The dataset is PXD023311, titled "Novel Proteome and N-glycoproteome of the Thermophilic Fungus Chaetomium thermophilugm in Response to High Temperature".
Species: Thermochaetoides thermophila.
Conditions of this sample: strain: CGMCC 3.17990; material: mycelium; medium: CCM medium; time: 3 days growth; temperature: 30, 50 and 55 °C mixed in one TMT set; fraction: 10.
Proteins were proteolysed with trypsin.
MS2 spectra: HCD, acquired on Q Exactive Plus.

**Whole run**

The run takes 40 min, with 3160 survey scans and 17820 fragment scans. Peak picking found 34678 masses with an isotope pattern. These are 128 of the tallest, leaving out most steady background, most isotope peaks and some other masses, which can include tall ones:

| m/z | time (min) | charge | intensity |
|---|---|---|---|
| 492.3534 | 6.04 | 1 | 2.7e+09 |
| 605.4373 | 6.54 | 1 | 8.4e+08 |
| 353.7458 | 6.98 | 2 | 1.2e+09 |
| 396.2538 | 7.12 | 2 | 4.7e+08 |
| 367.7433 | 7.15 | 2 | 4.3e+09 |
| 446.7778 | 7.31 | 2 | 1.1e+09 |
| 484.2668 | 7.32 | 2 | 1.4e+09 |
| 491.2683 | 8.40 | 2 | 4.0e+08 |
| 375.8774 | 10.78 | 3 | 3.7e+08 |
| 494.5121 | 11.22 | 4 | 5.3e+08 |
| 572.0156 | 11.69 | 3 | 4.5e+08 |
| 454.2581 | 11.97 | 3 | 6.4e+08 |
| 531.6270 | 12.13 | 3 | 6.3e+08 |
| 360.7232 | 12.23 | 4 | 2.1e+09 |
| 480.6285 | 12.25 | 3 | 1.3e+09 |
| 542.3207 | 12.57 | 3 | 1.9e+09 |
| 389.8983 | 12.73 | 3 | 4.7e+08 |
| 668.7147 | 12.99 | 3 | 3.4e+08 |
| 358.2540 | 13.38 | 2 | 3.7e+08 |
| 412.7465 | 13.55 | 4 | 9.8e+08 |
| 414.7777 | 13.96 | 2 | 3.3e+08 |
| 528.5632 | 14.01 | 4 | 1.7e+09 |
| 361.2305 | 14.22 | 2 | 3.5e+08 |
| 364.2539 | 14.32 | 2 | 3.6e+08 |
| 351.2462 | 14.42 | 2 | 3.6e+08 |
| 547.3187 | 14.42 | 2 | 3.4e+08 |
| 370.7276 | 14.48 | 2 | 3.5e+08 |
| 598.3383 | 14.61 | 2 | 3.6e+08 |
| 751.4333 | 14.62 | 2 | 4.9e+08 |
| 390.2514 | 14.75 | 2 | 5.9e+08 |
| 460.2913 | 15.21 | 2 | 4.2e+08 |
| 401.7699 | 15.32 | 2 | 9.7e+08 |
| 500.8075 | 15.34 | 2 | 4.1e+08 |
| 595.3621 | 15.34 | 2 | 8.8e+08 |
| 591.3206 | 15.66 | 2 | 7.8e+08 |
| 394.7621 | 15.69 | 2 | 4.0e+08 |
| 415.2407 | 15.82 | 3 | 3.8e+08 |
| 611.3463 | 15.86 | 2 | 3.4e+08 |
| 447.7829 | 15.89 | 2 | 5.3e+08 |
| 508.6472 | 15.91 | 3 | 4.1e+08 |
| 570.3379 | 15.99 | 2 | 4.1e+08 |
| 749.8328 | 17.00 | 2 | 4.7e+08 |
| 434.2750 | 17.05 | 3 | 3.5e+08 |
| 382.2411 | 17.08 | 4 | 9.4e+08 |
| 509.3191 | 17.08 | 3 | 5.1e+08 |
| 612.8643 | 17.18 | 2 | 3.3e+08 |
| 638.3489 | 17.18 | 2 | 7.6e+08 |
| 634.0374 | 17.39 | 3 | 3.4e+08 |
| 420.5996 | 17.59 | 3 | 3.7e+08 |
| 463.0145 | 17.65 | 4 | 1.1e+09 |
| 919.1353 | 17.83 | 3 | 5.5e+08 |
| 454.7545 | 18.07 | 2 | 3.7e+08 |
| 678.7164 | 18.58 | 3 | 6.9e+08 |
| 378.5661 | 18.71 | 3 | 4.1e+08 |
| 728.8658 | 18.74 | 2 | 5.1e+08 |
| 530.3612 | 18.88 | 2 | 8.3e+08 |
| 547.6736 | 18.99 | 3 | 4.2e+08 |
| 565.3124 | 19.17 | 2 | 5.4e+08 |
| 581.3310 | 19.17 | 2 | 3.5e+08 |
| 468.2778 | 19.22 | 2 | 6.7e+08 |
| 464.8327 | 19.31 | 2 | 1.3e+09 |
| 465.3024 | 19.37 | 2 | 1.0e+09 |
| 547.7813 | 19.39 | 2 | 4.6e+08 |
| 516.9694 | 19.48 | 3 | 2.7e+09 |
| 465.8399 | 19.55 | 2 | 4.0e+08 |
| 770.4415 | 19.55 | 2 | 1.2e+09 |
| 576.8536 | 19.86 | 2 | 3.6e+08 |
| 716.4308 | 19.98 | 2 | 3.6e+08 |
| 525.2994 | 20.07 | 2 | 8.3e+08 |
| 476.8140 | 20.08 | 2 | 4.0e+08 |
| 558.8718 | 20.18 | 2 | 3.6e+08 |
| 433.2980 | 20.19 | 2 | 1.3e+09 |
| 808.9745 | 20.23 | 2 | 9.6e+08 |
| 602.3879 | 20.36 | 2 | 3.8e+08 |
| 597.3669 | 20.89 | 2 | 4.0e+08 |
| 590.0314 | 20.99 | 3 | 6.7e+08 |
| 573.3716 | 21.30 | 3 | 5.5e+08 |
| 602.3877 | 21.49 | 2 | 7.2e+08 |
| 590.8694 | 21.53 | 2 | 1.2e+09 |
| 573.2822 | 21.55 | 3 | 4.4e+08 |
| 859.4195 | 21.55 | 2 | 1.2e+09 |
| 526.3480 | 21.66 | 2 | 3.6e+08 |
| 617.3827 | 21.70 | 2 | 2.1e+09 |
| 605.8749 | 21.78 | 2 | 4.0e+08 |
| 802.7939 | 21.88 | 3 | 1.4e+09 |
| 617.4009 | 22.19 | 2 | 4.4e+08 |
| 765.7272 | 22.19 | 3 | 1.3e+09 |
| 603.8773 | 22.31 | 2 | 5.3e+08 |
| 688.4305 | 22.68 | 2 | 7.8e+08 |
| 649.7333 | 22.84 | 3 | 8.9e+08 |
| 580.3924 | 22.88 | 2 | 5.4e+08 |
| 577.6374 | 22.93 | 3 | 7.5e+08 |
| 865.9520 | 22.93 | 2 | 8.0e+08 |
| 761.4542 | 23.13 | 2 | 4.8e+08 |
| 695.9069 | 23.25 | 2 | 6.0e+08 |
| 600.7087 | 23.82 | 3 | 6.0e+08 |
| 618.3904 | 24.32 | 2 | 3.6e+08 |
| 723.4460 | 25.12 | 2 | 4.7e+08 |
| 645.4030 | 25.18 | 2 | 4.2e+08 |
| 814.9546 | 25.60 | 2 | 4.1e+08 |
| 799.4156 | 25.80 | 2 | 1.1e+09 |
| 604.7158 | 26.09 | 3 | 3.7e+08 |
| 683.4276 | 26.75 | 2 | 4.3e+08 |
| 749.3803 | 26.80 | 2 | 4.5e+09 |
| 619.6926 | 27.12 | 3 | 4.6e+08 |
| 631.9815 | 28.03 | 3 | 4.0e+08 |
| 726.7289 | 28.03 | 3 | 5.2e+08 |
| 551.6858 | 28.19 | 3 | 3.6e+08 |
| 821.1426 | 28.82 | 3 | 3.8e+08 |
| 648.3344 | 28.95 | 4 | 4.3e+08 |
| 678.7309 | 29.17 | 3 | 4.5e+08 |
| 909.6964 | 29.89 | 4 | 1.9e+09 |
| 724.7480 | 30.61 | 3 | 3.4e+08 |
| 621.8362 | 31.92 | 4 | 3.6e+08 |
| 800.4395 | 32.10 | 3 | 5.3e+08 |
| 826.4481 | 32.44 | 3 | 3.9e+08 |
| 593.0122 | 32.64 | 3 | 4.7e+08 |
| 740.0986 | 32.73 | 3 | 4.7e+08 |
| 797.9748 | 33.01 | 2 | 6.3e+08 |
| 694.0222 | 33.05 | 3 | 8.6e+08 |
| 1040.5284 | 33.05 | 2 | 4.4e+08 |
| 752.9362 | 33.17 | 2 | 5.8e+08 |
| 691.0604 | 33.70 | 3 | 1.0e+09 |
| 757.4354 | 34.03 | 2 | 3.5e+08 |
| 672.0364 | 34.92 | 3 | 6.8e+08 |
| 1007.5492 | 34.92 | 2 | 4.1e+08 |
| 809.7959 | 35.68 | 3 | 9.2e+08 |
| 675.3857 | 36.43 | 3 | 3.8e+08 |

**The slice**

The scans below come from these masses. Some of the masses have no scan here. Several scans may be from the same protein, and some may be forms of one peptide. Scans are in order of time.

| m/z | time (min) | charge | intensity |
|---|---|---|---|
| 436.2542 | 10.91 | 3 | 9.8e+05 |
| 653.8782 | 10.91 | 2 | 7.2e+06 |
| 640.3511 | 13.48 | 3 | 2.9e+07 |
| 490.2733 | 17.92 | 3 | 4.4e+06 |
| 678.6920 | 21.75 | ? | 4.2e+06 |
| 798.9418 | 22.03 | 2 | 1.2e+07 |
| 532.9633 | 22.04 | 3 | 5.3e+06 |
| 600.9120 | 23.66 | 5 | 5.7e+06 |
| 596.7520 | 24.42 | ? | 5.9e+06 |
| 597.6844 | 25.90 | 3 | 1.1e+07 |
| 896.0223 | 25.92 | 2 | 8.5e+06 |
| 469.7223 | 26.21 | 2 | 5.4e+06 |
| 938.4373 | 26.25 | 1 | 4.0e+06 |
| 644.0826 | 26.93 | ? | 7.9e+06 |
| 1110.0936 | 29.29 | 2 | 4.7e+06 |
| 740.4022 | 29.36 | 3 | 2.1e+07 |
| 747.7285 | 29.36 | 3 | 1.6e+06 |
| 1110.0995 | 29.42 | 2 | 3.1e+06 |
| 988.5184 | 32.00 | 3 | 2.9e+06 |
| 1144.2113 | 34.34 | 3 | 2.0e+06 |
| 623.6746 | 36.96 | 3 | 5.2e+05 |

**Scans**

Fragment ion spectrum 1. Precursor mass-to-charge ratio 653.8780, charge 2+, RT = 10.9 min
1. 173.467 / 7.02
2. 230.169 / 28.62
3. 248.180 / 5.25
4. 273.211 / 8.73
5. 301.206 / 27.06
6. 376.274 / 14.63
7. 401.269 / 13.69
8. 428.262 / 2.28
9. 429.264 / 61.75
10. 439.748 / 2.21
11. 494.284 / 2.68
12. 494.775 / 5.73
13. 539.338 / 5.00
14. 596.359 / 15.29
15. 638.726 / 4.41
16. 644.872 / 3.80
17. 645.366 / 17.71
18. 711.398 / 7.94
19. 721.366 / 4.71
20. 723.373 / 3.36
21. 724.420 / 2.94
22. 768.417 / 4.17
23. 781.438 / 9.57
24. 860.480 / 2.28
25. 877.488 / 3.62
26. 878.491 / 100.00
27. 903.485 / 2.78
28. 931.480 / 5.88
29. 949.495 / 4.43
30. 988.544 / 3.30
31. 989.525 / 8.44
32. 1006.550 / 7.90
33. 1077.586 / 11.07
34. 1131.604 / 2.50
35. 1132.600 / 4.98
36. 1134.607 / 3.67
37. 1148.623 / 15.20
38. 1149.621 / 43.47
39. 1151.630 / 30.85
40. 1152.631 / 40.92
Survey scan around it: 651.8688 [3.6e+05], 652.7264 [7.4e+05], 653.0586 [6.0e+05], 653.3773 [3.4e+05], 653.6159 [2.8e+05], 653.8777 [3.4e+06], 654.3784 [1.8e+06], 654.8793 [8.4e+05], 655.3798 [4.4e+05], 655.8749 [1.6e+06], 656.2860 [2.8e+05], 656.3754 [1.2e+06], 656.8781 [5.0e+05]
Sequence: (tmt)-AQPGQGYK(tmt)
Confidence: 99%
Annotation:
y1: 376.274
y2: 539.338
y3: 596.359
y4: 724.420
y5: 781.438
y6: 878.491
y6(2+): 439.748
y7: 1006.550
b1: 301.206
b2: 429.264
b5: 711.398
b6: 768.417
b7: 931.480
y7-17: 989.525
a1: 273.211
a2: 401.269
a7: 903.485
prec-18(2+): 644.872
prec-17(2+): 645.366
whole tag: 230.169

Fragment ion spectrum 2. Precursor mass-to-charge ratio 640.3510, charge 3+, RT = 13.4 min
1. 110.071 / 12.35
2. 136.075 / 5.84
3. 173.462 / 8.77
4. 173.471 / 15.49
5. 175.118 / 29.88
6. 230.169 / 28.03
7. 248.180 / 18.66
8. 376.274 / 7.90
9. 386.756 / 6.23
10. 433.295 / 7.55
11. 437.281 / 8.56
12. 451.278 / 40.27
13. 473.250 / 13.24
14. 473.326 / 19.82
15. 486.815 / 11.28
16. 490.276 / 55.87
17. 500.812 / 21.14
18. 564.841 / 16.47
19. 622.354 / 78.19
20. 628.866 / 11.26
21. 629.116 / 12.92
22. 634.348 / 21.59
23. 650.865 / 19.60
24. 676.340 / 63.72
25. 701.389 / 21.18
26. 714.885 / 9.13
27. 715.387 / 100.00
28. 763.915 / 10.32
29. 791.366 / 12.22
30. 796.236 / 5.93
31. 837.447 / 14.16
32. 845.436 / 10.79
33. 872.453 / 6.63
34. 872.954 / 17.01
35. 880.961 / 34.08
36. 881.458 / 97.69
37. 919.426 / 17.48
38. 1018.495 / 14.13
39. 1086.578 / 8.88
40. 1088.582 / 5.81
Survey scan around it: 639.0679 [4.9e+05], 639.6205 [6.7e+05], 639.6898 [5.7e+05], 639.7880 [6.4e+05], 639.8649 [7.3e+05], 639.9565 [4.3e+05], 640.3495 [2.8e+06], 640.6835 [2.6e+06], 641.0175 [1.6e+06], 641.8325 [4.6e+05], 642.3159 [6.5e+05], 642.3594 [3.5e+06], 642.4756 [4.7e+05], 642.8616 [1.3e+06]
Sequence: (tmt)-GK(tmt)QEVQDGEPFAR
Confidence: 99%
Annotation:
y1: 175.118
y4: 490.276
y6: 676.340
y7: 791.366
y8: 919.426
y9: 1018.495
b3(2+): 386.756
b4(2+): 451.278
b5(2+): 500.812
b6(2+): 564.841
b7(2+): 622.354
b8(2+): 650.865
b9(2+): 715.387
b10(2+): 763.915
b11(2+): 837.447
y4-17: 473.250
prec-18(3+): 634.348
whole tag: 230.169

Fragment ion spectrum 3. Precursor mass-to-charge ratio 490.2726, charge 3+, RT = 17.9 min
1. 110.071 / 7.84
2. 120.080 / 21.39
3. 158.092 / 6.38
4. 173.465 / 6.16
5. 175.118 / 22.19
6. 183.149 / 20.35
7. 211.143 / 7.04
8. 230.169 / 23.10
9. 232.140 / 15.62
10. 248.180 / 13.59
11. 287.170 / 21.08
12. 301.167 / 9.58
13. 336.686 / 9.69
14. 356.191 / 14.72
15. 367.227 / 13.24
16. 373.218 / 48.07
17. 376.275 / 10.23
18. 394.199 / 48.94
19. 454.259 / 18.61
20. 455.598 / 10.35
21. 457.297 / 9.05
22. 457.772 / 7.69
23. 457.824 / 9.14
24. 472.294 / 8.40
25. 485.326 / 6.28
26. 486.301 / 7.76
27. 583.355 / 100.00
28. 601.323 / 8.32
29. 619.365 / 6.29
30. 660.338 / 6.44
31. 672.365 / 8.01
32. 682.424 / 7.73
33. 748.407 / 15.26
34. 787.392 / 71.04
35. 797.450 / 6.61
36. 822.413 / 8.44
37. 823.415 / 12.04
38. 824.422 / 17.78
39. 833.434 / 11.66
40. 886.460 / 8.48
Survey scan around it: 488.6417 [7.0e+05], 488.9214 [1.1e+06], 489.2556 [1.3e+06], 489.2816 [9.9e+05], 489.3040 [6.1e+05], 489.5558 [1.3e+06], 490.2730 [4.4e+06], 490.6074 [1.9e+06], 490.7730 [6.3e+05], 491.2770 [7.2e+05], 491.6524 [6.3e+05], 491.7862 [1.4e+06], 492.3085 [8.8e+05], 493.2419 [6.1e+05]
Sequence: (tmt)-HSFADVPIPTR
Confidence: 99%
Annotation:
y1: 175.118
y3: 373.218
y4: 486.301
y5: 583.355
y6: 682.424
y7: 797.450
b1: 367.227
b2: 454.259
b3: 601.323
b3(2+): 301.167
b4: 672.365
b4(2+): 336.686
b5: 787.392
b5(2+): 394.199
b6: 886.460
y1-17: 158.092
y3-17: 356.191
PI-28 internal: 183.149
PI internal: 211.143
Imm-H: 110.071
Imm-F: 120.080
whole tag: 230.169

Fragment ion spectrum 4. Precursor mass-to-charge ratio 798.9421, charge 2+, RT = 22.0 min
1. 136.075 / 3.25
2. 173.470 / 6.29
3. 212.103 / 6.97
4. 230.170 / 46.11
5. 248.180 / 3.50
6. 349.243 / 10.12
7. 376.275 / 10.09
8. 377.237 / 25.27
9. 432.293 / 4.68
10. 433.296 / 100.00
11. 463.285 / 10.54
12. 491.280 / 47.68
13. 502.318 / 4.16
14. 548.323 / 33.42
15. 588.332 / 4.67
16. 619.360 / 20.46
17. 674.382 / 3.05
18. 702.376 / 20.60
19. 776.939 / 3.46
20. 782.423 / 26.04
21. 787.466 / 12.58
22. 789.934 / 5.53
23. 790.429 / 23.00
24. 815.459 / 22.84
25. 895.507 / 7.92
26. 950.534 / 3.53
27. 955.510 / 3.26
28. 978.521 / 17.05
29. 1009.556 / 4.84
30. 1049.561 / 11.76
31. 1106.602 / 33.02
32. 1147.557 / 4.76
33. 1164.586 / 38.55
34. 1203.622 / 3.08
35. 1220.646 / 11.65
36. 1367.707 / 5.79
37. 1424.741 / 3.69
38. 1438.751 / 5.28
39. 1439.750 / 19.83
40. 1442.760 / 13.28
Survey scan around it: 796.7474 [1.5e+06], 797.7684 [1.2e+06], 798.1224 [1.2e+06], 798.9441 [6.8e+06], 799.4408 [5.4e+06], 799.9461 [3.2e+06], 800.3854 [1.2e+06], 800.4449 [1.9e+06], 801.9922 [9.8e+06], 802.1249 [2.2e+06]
Sequence: (tmt)-FNPNIYAN(deam)GK(tmt)
Confidence: 99%
Annotation:
y1: 376.275
y2: 433.296
y3: 548.323
y4: 619.360
y5: 782.423
y6: 895.507
y7: 1009.556
y8: 1106.602
y9: 1220.646
b1: 377.237
b2: 491.280
b3: 588.332
b4: 702.376
b5: 815.459
b6: 978.521
b7: 1049.561
b8: 1164.586
b8-17: 1147.557
a1: 349.243
a2: 463.285
a4: 674.382
a5: 787.466
a6: 950.534
prec-18(2+): 789.934
prec-17(2+): 790.429
NP internal: 212.103
Imm-Y: 136.075
whole tag: 230.170

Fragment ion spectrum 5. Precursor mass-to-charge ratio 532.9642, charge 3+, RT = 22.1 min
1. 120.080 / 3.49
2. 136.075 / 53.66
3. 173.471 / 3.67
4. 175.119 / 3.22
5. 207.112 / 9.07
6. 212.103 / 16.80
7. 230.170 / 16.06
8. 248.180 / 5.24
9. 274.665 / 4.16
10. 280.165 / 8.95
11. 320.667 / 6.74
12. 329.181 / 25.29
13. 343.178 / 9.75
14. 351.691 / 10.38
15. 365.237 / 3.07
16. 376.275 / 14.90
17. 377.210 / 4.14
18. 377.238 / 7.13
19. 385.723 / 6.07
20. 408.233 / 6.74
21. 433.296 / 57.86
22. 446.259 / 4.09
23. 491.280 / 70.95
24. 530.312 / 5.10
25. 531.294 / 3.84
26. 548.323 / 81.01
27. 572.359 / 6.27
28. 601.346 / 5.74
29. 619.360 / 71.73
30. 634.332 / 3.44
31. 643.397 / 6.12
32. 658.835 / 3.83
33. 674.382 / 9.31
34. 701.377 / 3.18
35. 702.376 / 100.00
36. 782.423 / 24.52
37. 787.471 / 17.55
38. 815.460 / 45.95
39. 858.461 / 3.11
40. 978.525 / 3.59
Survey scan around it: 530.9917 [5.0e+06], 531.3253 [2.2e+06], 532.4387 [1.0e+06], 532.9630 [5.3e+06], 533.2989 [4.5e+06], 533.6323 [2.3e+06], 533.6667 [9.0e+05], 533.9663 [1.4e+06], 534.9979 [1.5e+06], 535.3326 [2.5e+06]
Same neutral mass as scan 4, at another charge and at about the same time. Shared peaks include that scan's b4, b5, b6, y1, y2, y3, y4 and y5.
Sequence: (tmt)-FNPNIYAN(deam)GK(tmt)
Confidence: 99%
Annotation:
y1: 376.275
y2: 433.296
y3: 548.323
y3(2+): 274.665
y4: 619.360
y5: 782.423
b1: 377.238
b2: 491.280
b4: 702.376
b5: 815.460
b6: 978.525
y3-18: 530.312
y3-17: 531.294
y4-18: 601.346
a4: 674.382
NP internal: 212.103
Imm-F: 120.080
Imm-Y: 136.075
whole tag: 230.170

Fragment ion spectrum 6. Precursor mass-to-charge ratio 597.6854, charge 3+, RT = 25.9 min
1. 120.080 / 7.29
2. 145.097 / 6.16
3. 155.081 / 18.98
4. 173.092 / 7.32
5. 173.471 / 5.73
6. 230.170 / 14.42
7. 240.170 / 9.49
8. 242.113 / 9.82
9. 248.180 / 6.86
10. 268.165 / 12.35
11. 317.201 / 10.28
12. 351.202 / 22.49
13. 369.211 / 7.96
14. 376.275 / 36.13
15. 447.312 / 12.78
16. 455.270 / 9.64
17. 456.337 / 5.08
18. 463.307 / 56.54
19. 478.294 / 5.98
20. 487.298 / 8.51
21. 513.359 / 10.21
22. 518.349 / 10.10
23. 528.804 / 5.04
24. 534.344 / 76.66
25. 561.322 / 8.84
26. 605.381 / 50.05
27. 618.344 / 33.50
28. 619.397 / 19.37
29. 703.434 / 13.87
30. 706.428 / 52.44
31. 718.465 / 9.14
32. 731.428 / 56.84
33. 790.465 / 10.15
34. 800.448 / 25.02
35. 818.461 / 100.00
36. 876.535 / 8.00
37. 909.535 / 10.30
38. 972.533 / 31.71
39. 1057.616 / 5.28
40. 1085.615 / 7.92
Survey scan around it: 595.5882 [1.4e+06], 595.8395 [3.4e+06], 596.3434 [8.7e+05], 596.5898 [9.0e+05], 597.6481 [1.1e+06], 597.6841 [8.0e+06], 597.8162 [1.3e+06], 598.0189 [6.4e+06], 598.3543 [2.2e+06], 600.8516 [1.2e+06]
Sequence: (tmt)-SPFGLSPGLTAASK(tmt)
Confidence: 99%
Annotation:
y1: 376.275
y2: 463.307
y3: 534.344
y4: 605.381
y5: 706.428
y7: 876.535
y8(2+): 487.298
b1: 317.201
b3: 561.322
b4: 618.344
b5: 731.428
b6: 818.461
b8: 972.533
b9: 1085.615
y8-18(2+): 478.294
b6-18: 800.448
a5: 703.434
a6: 790.465
a9: 1057.616
TA-28 internal: 145.097
PG internal: 155.081
TA internal: 173.092
SPG internal: 242.113
PGL internal: 268.165
PGLT internal: 369.211
Imm-F: 120.080
whole tag: 230.170

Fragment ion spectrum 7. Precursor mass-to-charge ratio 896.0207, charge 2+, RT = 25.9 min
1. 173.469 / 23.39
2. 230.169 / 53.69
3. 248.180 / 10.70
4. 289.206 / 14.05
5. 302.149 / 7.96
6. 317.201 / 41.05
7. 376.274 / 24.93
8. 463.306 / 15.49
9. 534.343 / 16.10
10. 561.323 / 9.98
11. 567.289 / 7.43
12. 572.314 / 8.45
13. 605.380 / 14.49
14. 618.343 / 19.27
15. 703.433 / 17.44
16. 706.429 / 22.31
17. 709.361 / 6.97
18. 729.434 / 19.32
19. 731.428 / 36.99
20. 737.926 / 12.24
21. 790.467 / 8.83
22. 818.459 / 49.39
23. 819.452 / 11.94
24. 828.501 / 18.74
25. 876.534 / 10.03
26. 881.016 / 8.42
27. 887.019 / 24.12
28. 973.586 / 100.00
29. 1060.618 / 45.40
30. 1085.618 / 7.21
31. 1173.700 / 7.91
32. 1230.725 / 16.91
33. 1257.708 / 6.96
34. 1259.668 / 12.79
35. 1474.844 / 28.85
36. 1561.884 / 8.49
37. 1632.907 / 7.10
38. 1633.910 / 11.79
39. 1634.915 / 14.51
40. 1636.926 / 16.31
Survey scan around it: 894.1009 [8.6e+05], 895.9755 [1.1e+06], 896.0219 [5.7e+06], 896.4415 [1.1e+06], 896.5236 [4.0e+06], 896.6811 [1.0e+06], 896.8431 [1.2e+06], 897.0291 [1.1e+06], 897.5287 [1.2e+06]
The same neutral mass as scan 6, in a different charge state and at about the same time. Shared peaks include that scan's b6, b9, y1, y2, y3, y4, y5 and y7.
Sequence: (tmt)-SPFGLSPGLTAASK(tmt)
Confidence: 99%
Annotation:
y1: 376.274
y2: 463.306
y3: 534.343
y4: 605.380
y5: 706.429
y7: 876.534
y8: 973.586
y9: 1060.618
y10: 1173.700
y11: 1230.725
y13: 1474.844
y13(2+): 737.926
b1: 317.201
b3: 561.323
b4: 618.343
b5: 731.428
b6: 818.459
b9: 1085.618
b11: 1257.708
a1: 289.206
a5: 703.433
a6: 790.467
prec-18(2+): 887.019
PFG internal: 302.149
whole tag: 230.169

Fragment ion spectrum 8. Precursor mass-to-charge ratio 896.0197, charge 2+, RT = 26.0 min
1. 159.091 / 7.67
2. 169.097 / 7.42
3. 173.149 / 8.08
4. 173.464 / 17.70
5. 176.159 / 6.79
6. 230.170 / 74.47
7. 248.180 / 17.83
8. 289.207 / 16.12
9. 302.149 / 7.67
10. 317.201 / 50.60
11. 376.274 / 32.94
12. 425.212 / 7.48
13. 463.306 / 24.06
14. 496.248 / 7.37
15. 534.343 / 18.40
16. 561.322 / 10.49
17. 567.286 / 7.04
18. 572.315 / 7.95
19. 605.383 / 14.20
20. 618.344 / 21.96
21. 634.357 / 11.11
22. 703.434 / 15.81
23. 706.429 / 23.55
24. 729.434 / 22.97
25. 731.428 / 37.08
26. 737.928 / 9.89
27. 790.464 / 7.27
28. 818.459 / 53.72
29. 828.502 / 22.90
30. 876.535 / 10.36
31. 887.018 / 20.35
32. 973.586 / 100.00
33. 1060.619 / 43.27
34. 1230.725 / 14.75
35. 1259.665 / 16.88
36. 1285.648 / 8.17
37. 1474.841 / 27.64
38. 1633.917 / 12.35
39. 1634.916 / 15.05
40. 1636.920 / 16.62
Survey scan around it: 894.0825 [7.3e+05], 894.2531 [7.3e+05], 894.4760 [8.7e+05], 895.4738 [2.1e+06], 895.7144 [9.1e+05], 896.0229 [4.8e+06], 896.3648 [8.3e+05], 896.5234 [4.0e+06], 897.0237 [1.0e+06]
The same precursor as scan 7 and at about the same time. The peaks in common include that scan's y4, y5, y7, y8, y9, y11, y13 and y13(2+).
Sequence: (tmt)-SPFGLSPGLTAASK(tmt)
Confidence: 99%
Annotation:
y1: 376.274
y2: 463.306
y3: 534.343
y4: 605.383
y5: 706.429
y7: 876.535
y8: 973.586
y9: 1060.619
y11: 1230.725
y13: 1474.841
y13(2+): 737.928
b1: 317.201
b3: 561.322
b4: 618.344
b5: 731.428
b6: 818.459
a1: 289.207
a5: 703.434
a6: 790.464
prec-18(2+): 887.018
PFG internal: 302.149
whole tag: 230.170

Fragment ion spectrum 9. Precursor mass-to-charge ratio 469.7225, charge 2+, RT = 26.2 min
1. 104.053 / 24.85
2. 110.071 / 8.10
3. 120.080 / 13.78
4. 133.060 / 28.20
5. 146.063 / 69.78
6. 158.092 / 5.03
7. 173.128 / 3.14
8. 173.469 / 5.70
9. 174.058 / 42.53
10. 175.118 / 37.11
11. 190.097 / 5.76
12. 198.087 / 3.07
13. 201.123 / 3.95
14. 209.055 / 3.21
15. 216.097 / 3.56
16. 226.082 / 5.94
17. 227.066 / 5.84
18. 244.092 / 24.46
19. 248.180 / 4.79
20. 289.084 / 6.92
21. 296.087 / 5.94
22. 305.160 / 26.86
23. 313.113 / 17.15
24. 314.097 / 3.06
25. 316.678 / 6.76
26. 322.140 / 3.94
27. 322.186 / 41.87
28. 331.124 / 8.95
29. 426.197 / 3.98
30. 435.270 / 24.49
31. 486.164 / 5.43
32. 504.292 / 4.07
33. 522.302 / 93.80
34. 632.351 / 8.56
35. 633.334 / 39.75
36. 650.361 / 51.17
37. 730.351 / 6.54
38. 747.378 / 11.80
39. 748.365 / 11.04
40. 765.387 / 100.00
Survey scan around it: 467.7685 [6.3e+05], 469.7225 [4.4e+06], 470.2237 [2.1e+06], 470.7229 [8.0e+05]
Sequence: (ac)-MDQSIFR
Confidence: 99%
Annotation:
y1: 175.118
y2: 322.186
y3: 435.270
y4: 522.302
y5: 650.361
y6: 765.387
b1: 174.058
b2: 289.084
y1-17: 158.092
y2-17: 305.160
y4-18: 504.292
y5-18: 632.351
y5-17: 633.334
y5-18(2+): 316.678
y6-18: 747.378
y6-17: 748.365
b4-18: 486.164
a1: 146.063
SI-28 internal: 173.128
QS-18 internal: 198.087
SI internal: 201.123
QS internal: 216.097
DQ internal: 244.092
DQS-18 internal: 313.113
DQS internal: 331.124
Imm-M: 104.053
Imm-F: 120.080

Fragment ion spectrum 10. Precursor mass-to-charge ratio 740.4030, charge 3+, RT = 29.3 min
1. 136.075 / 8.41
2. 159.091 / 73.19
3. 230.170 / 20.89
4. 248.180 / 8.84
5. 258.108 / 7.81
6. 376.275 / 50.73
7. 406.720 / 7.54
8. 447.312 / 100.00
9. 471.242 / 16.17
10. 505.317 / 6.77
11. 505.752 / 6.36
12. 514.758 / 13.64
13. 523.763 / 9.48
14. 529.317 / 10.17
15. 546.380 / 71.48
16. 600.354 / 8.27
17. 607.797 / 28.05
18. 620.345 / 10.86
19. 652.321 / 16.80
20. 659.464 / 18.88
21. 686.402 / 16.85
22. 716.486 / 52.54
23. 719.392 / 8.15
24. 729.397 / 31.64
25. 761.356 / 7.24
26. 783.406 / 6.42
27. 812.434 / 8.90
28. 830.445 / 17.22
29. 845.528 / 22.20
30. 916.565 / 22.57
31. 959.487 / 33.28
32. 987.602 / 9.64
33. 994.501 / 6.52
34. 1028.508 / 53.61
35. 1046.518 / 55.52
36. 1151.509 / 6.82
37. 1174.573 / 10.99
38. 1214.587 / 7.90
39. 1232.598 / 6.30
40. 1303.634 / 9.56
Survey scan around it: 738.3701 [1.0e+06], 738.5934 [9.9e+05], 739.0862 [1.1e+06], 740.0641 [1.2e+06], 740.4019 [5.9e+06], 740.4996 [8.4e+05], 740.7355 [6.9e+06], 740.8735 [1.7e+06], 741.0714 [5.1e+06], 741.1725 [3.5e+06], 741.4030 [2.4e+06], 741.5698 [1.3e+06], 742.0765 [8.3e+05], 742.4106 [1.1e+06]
Sequence: (tmt)-ALDAETESWAAEGLVAK(tmt)
Confidence: 99%
Annotation:
y1: 376.275
y2: 447.312
y3: 546.380
y4: 659.464
y5: 716.486
y6: 845.528
y7: 916.565
y8: 987.602
b3: 529.317
b4: 600.354
b5: 729.397
b6: 830.445
b7: 959.487
b8: 1046.518
b9: 1232.598
b10: 1303.634
b6-18: 812.434
b8-18: 1028.508
b9-18: 1214.587
AEG internal: 258.108
Imm-W: 159.091
whole tag: 230.170

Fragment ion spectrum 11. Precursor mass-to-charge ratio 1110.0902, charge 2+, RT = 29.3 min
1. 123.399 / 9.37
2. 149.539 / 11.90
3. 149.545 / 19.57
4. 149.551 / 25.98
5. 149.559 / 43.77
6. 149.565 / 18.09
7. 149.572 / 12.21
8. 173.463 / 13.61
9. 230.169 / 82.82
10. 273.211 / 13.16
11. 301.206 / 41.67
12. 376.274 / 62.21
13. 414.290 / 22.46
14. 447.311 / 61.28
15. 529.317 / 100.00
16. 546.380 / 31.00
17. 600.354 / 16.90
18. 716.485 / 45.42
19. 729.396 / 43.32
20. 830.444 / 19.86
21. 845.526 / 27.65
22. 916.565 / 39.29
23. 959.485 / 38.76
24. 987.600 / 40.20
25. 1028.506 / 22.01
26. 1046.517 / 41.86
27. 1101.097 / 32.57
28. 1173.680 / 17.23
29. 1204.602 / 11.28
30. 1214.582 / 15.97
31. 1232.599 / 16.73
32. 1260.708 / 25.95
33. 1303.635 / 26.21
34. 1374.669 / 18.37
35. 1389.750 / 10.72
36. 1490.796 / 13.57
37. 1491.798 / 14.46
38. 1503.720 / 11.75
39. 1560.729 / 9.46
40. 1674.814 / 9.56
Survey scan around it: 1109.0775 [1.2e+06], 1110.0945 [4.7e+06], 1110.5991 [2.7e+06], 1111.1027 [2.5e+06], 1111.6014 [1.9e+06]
The same neutral mass as scan 10, at another charge and at about the same time. Recurring here: scan 10's b10, y1, y2, y3, y5, y6, y7 and y8.
Sequence: (tmt)-ALDAETESWAAEGLVAK(tmt)
Confidence: 90%
Annotation:
y1: 376.274
y2: 447.311
y3: 546.380
y5: 716.485
y6: 845.526
y7: 916.565
y8: 987.600
y9: 1173.680
y10: 1260.708
y11: 1389.750
y12: 1490.796
b1: 301.206
b2: 414.290
b3: 529.317
b4: 600.354
b5: 729.396
b6: 830.444
b7: 959.485
b8: 1046.517
b9: 1232.599
b10: 1303.635
b11: 1374.669
b12: 1503.720
b13: 1560.729
b8-18: 1028.506
b9-18: 1214.582
a1: 273.211
a9: 1204.602
prec-18(2+): 1101.097
whole tag: 230.169
y12 isotope: 1491.798

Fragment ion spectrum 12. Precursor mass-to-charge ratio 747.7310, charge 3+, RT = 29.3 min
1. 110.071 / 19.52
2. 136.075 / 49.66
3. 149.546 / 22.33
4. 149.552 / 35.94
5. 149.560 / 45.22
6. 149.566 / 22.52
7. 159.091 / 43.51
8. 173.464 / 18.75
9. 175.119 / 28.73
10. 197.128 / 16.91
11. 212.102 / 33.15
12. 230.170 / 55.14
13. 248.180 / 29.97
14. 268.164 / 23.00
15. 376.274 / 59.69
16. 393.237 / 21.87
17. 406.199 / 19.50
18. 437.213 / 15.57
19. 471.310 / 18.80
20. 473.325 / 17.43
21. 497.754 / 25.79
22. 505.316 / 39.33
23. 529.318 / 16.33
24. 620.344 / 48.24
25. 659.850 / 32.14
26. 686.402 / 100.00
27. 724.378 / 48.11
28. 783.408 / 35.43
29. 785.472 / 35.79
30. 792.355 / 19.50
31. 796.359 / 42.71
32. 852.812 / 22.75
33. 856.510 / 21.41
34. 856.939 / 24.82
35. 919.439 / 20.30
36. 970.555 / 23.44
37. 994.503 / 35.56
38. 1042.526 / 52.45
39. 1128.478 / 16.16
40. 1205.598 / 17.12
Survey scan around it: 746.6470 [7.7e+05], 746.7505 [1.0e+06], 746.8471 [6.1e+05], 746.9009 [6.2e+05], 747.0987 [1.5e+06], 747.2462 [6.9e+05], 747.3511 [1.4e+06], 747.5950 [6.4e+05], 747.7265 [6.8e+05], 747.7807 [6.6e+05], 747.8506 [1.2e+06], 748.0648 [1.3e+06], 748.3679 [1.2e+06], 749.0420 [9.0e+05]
Sequence: unidentified

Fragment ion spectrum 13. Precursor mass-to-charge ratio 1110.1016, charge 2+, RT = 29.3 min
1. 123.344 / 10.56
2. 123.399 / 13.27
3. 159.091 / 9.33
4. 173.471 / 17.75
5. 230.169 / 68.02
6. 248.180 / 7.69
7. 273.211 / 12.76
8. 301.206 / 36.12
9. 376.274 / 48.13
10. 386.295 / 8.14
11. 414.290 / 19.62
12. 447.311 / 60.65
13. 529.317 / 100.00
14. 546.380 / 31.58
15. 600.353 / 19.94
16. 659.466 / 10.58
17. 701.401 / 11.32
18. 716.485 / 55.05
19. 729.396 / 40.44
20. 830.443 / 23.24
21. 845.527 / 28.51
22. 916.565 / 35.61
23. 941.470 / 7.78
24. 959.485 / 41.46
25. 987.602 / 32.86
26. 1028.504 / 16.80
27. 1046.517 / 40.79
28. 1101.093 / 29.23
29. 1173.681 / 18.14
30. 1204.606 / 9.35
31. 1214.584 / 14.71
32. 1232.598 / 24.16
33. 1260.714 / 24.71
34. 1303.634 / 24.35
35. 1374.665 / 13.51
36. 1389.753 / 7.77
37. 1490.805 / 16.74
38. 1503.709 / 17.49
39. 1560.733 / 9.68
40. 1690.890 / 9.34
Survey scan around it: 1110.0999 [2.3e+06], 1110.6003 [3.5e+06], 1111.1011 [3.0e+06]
Same neutral mass as scan 10, at another charge and at about the same time. Shared peaks include scan 10's y1, y2, y3, y4, y5, y6, y7 and y8.
Sequence: (tmt)-ALDAETESWAAEGLVAK(tmt)
Confidence: 99%
Annotation:
y1: 376.274
y2: 447.311
y3: 546.380
y4: 659.466
y5: 716.485
y6: 845.527
y7: 916.565
y8: 987.602
y9: 1173.681
y10: 1260.714
y11: 1389.753
y12: 1490.805
y14: 1690.890
b1: 301.206
b2: 414.290
b3: 529.317
b4: 600.353
b5: 729.396
b6: 830.443
b7: 959.485
b8: 1046.517
b9: 1232.598
b10: 1303.634
b11: 1374.665
b12: 1503.709
b13: 1560.733
b7-18: 941.470
b8-18: 1028.504
b9-18: 1214.584
a1: 273.211
a2: 386.295
a5: 701.401
a9: 1204.606
prec-18(2+): 1101.093
Imm-W: 159.091
whole tag: 230.169

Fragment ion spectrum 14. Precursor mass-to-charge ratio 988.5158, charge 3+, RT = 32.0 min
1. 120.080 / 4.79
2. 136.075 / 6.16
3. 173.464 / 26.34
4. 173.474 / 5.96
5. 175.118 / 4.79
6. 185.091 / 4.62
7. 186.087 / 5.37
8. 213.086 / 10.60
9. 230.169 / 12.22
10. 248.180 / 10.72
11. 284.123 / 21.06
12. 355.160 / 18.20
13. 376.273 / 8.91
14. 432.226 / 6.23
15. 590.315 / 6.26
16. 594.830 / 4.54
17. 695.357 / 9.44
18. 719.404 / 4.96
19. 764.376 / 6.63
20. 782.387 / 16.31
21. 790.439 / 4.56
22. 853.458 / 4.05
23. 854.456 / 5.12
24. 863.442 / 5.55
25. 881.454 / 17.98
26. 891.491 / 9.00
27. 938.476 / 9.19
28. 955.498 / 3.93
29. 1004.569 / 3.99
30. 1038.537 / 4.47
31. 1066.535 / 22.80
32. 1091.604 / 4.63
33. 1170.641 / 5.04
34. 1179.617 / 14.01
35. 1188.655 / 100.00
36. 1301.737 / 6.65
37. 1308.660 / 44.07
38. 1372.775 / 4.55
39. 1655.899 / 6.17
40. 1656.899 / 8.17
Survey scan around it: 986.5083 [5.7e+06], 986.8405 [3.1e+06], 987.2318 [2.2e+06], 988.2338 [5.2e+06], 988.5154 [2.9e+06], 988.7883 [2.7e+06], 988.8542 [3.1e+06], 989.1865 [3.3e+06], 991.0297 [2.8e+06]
Sequence: (tmt)-SQSYSVGQLEPDAAIPSLTASSILGSR
Confidence: 99%
Annotation:
y1: 175.118
y7: 719.404
y8: 790.439
y9: 891.491
y10: 1004.569
y11: 1091.604
y12: 1188.655
y12(2+): 594.830
y13: 1301.737
y14: 1372.775
y17: 1655.899
b4: 695.357
b5: 782.387
b6: 881.454
b7: 938.476
b8: 1066.535
b9: 1179.617
b10: 1308.660
y12-18: 1170.641
b5-18: 764.376
b6-18: 863.442
a6: 853.458
a8: 1038.537
PS internal: 185.091
GQ internal: 186.087
PD internal: 213.086
PDA internal: 284.123
PDAA internal: 355.160
Imm-Y: 136.075
whole tag: 230.169
y17 isotope: 1656.899

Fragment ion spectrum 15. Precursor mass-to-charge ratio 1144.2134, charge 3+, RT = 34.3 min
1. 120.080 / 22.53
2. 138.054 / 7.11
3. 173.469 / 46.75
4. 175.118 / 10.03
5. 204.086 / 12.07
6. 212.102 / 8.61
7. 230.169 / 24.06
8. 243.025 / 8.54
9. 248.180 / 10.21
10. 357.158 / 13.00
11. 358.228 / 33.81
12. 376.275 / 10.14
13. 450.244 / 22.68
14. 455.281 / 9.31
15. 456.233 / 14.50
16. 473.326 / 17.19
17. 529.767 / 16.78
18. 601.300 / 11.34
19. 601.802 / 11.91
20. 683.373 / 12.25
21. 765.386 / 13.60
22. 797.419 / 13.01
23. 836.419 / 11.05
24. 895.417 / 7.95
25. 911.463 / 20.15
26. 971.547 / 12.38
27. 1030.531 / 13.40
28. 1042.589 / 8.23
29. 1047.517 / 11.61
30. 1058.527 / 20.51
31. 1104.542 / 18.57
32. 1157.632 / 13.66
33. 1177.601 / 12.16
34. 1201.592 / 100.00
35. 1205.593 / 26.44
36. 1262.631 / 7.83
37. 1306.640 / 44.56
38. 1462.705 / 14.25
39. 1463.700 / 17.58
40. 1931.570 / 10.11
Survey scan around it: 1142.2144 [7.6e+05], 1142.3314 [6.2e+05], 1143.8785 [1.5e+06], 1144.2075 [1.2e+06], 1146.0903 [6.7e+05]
Sequence: (tmt)-GAPPMNNFFTPMQTGFGGFPGPNASLDQFR selected as M+1
Confidence: 98%
Annotation:
y1: 175.118
y3: 450.244
y6: 765.386
y7: 836.419
y9: 1047.517
y10: 1104.542
y11: 1201.592
y11(2+): 601.300
y14: 1462.705
b2: 358.228
b3: 455.281
b5: 683.373
b6: 797.419
b7: 911.463
b8: 1058.527
b9: 1205.593
b10: 1306.640
a8: 1030.531
a9: 1177.601
PN internal: 212.102
PMQ internal: 357.158
Imm-F: 120.080
whole tag: 230.169
y11(2+) isotope: 601.802
y14 isotope: 1463.700

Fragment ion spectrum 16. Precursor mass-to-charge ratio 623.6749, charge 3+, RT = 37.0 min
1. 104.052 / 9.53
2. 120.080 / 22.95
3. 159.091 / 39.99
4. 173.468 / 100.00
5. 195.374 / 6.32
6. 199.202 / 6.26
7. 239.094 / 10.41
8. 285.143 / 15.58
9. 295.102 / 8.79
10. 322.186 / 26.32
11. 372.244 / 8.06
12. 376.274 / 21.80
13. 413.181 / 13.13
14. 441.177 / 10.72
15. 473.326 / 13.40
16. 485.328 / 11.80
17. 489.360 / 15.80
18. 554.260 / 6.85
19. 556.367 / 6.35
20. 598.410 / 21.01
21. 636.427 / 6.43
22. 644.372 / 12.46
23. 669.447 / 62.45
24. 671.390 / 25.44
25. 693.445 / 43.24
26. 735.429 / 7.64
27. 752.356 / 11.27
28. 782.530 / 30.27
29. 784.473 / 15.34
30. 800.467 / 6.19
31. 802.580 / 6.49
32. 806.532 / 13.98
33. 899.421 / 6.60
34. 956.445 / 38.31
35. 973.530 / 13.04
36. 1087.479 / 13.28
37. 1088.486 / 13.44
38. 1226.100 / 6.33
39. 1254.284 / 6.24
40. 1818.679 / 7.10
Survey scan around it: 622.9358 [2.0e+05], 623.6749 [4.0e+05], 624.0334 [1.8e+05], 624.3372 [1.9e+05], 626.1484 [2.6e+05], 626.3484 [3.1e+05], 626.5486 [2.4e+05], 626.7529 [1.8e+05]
Sequence: (tmt)-AALLALMGFESVDFR
Confidence: 99%
Annotation:
y2: 322.186
y6: 752.356
y7: 899.421
y8: 956.445
y9: 1087.479
b2: 372.244
b3: 485.328
b4: 598.410
b5: 669.447
b6: 782.530
Imm-M: 104.052
Imm-F: 120.080
y9 isotope: 1088.486

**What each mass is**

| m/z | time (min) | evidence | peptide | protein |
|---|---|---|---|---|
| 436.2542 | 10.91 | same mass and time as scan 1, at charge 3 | (tmt)-AQPGQGYK(tmt) | RNA binding protein (G0S4S5) |
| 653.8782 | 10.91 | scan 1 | (tmt)-AQPGQGYK(tmt) | RNA binding protein (G0S4S5) |
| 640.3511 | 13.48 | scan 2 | (tmt)-GK(tmt)QEVQDGEPFAR | Small conjugating protein ligase-like protein (G0S0C2) |
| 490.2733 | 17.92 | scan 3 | (tmt)-HSFADVPIPTR | PSP1 C-terminal domain-containing protein (G0RZ95) |
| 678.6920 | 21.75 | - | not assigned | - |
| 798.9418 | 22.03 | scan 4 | (tmt)-FNPNIYAN(deam)GK(tmt) | Small conjugating protein ligase-like protein (G0S0C2) |
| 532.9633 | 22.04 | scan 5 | (tmt)-FNPNIYAN(deam)GK(tmt) | Small conjugating protein ligase-like protein (G0S0C2) |
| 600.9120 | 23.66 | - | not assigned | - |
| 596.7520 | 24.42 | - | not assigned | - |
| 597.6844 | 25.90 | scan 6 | (tmt)-SPFGLSPGLTAASK(tmt) | RNA binding protein (G0S4S5) |
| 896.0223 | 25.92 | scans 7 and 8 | (tmt)-SPFGLSPGLTAASK(tmt) | RNA binding protein (G0S4S5) |
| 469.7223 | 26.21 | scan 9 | (ac)-MDQSIFR | Small conjugating protein ligase-like protein (G0S0C2) |
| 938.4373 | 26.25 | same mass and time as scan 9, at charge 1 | (ac)-MDQSIFR | Small conjugating protein ligase-like protein (G0S0C2) |
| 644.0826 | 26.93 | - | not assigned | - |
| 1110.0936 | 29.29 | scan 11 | (tmt)-ALDAETESWAAEGLVAK(tmt) | Small conjugating protein ligase-like protein (G0S0C2) |
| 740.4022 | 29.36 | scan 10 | (tmt)-ALDAETESWAAEGLVAK(tmt) | Small conjugating protein ligase-like protein (G0S0C2) |
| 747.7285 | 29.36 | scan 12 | not assigned | - |
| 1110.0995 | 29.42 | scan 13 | (tmt)-ALDAETESWAAEGLVAK(tmt) | Small conjugating protein ligase-like protein (G0S0C2) |
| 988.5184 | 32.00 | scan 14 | (tmt)-SQSYSVGQLEPDAAIPSLTASSILGSR | PSP1 C-terminal domain-containing protein (G0RZ95) |
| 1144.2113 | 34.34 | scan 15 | (tmt)-GAPPMNNFFTPMQTGFGGFPGPNASLDQFR selected as M+1 | RNA binding protein (G0S4S5) |
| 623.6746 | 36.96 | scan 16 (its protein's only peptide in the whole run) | (tmt)-AALLALMGFESVDFR | Uncharacterized protein (G0SER3) (rests on one peptide) |

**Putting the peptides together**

- Scans 1, 6, 7, 8 and 15: 3 peptides of RNA binding protein (CTHT_0023360, G0S4S5, Chaetomium thermophilum). These scans cover residues 45-58, 930-937 and 1073-1102 of its 1192 residues.
- Scans 2, 4, 5, 9, 10, 11 and 13: 4 peptides of Small conjugating protein ligase-like protein (CTHT_0009500, G0S0C2, Chaetomium thermophilum). These scans cover residues 1-7, 81-90, 229-241 and 270-286 of its 444 residues.
- Scans 3 and 14: 2 peptides of PSP1 C-terminal domain-containing protein (CTHT_0002170, G0RZ95, Chaetomium thermophilum). These scans cover residues 204-230 and 402-412 of its 907 residues.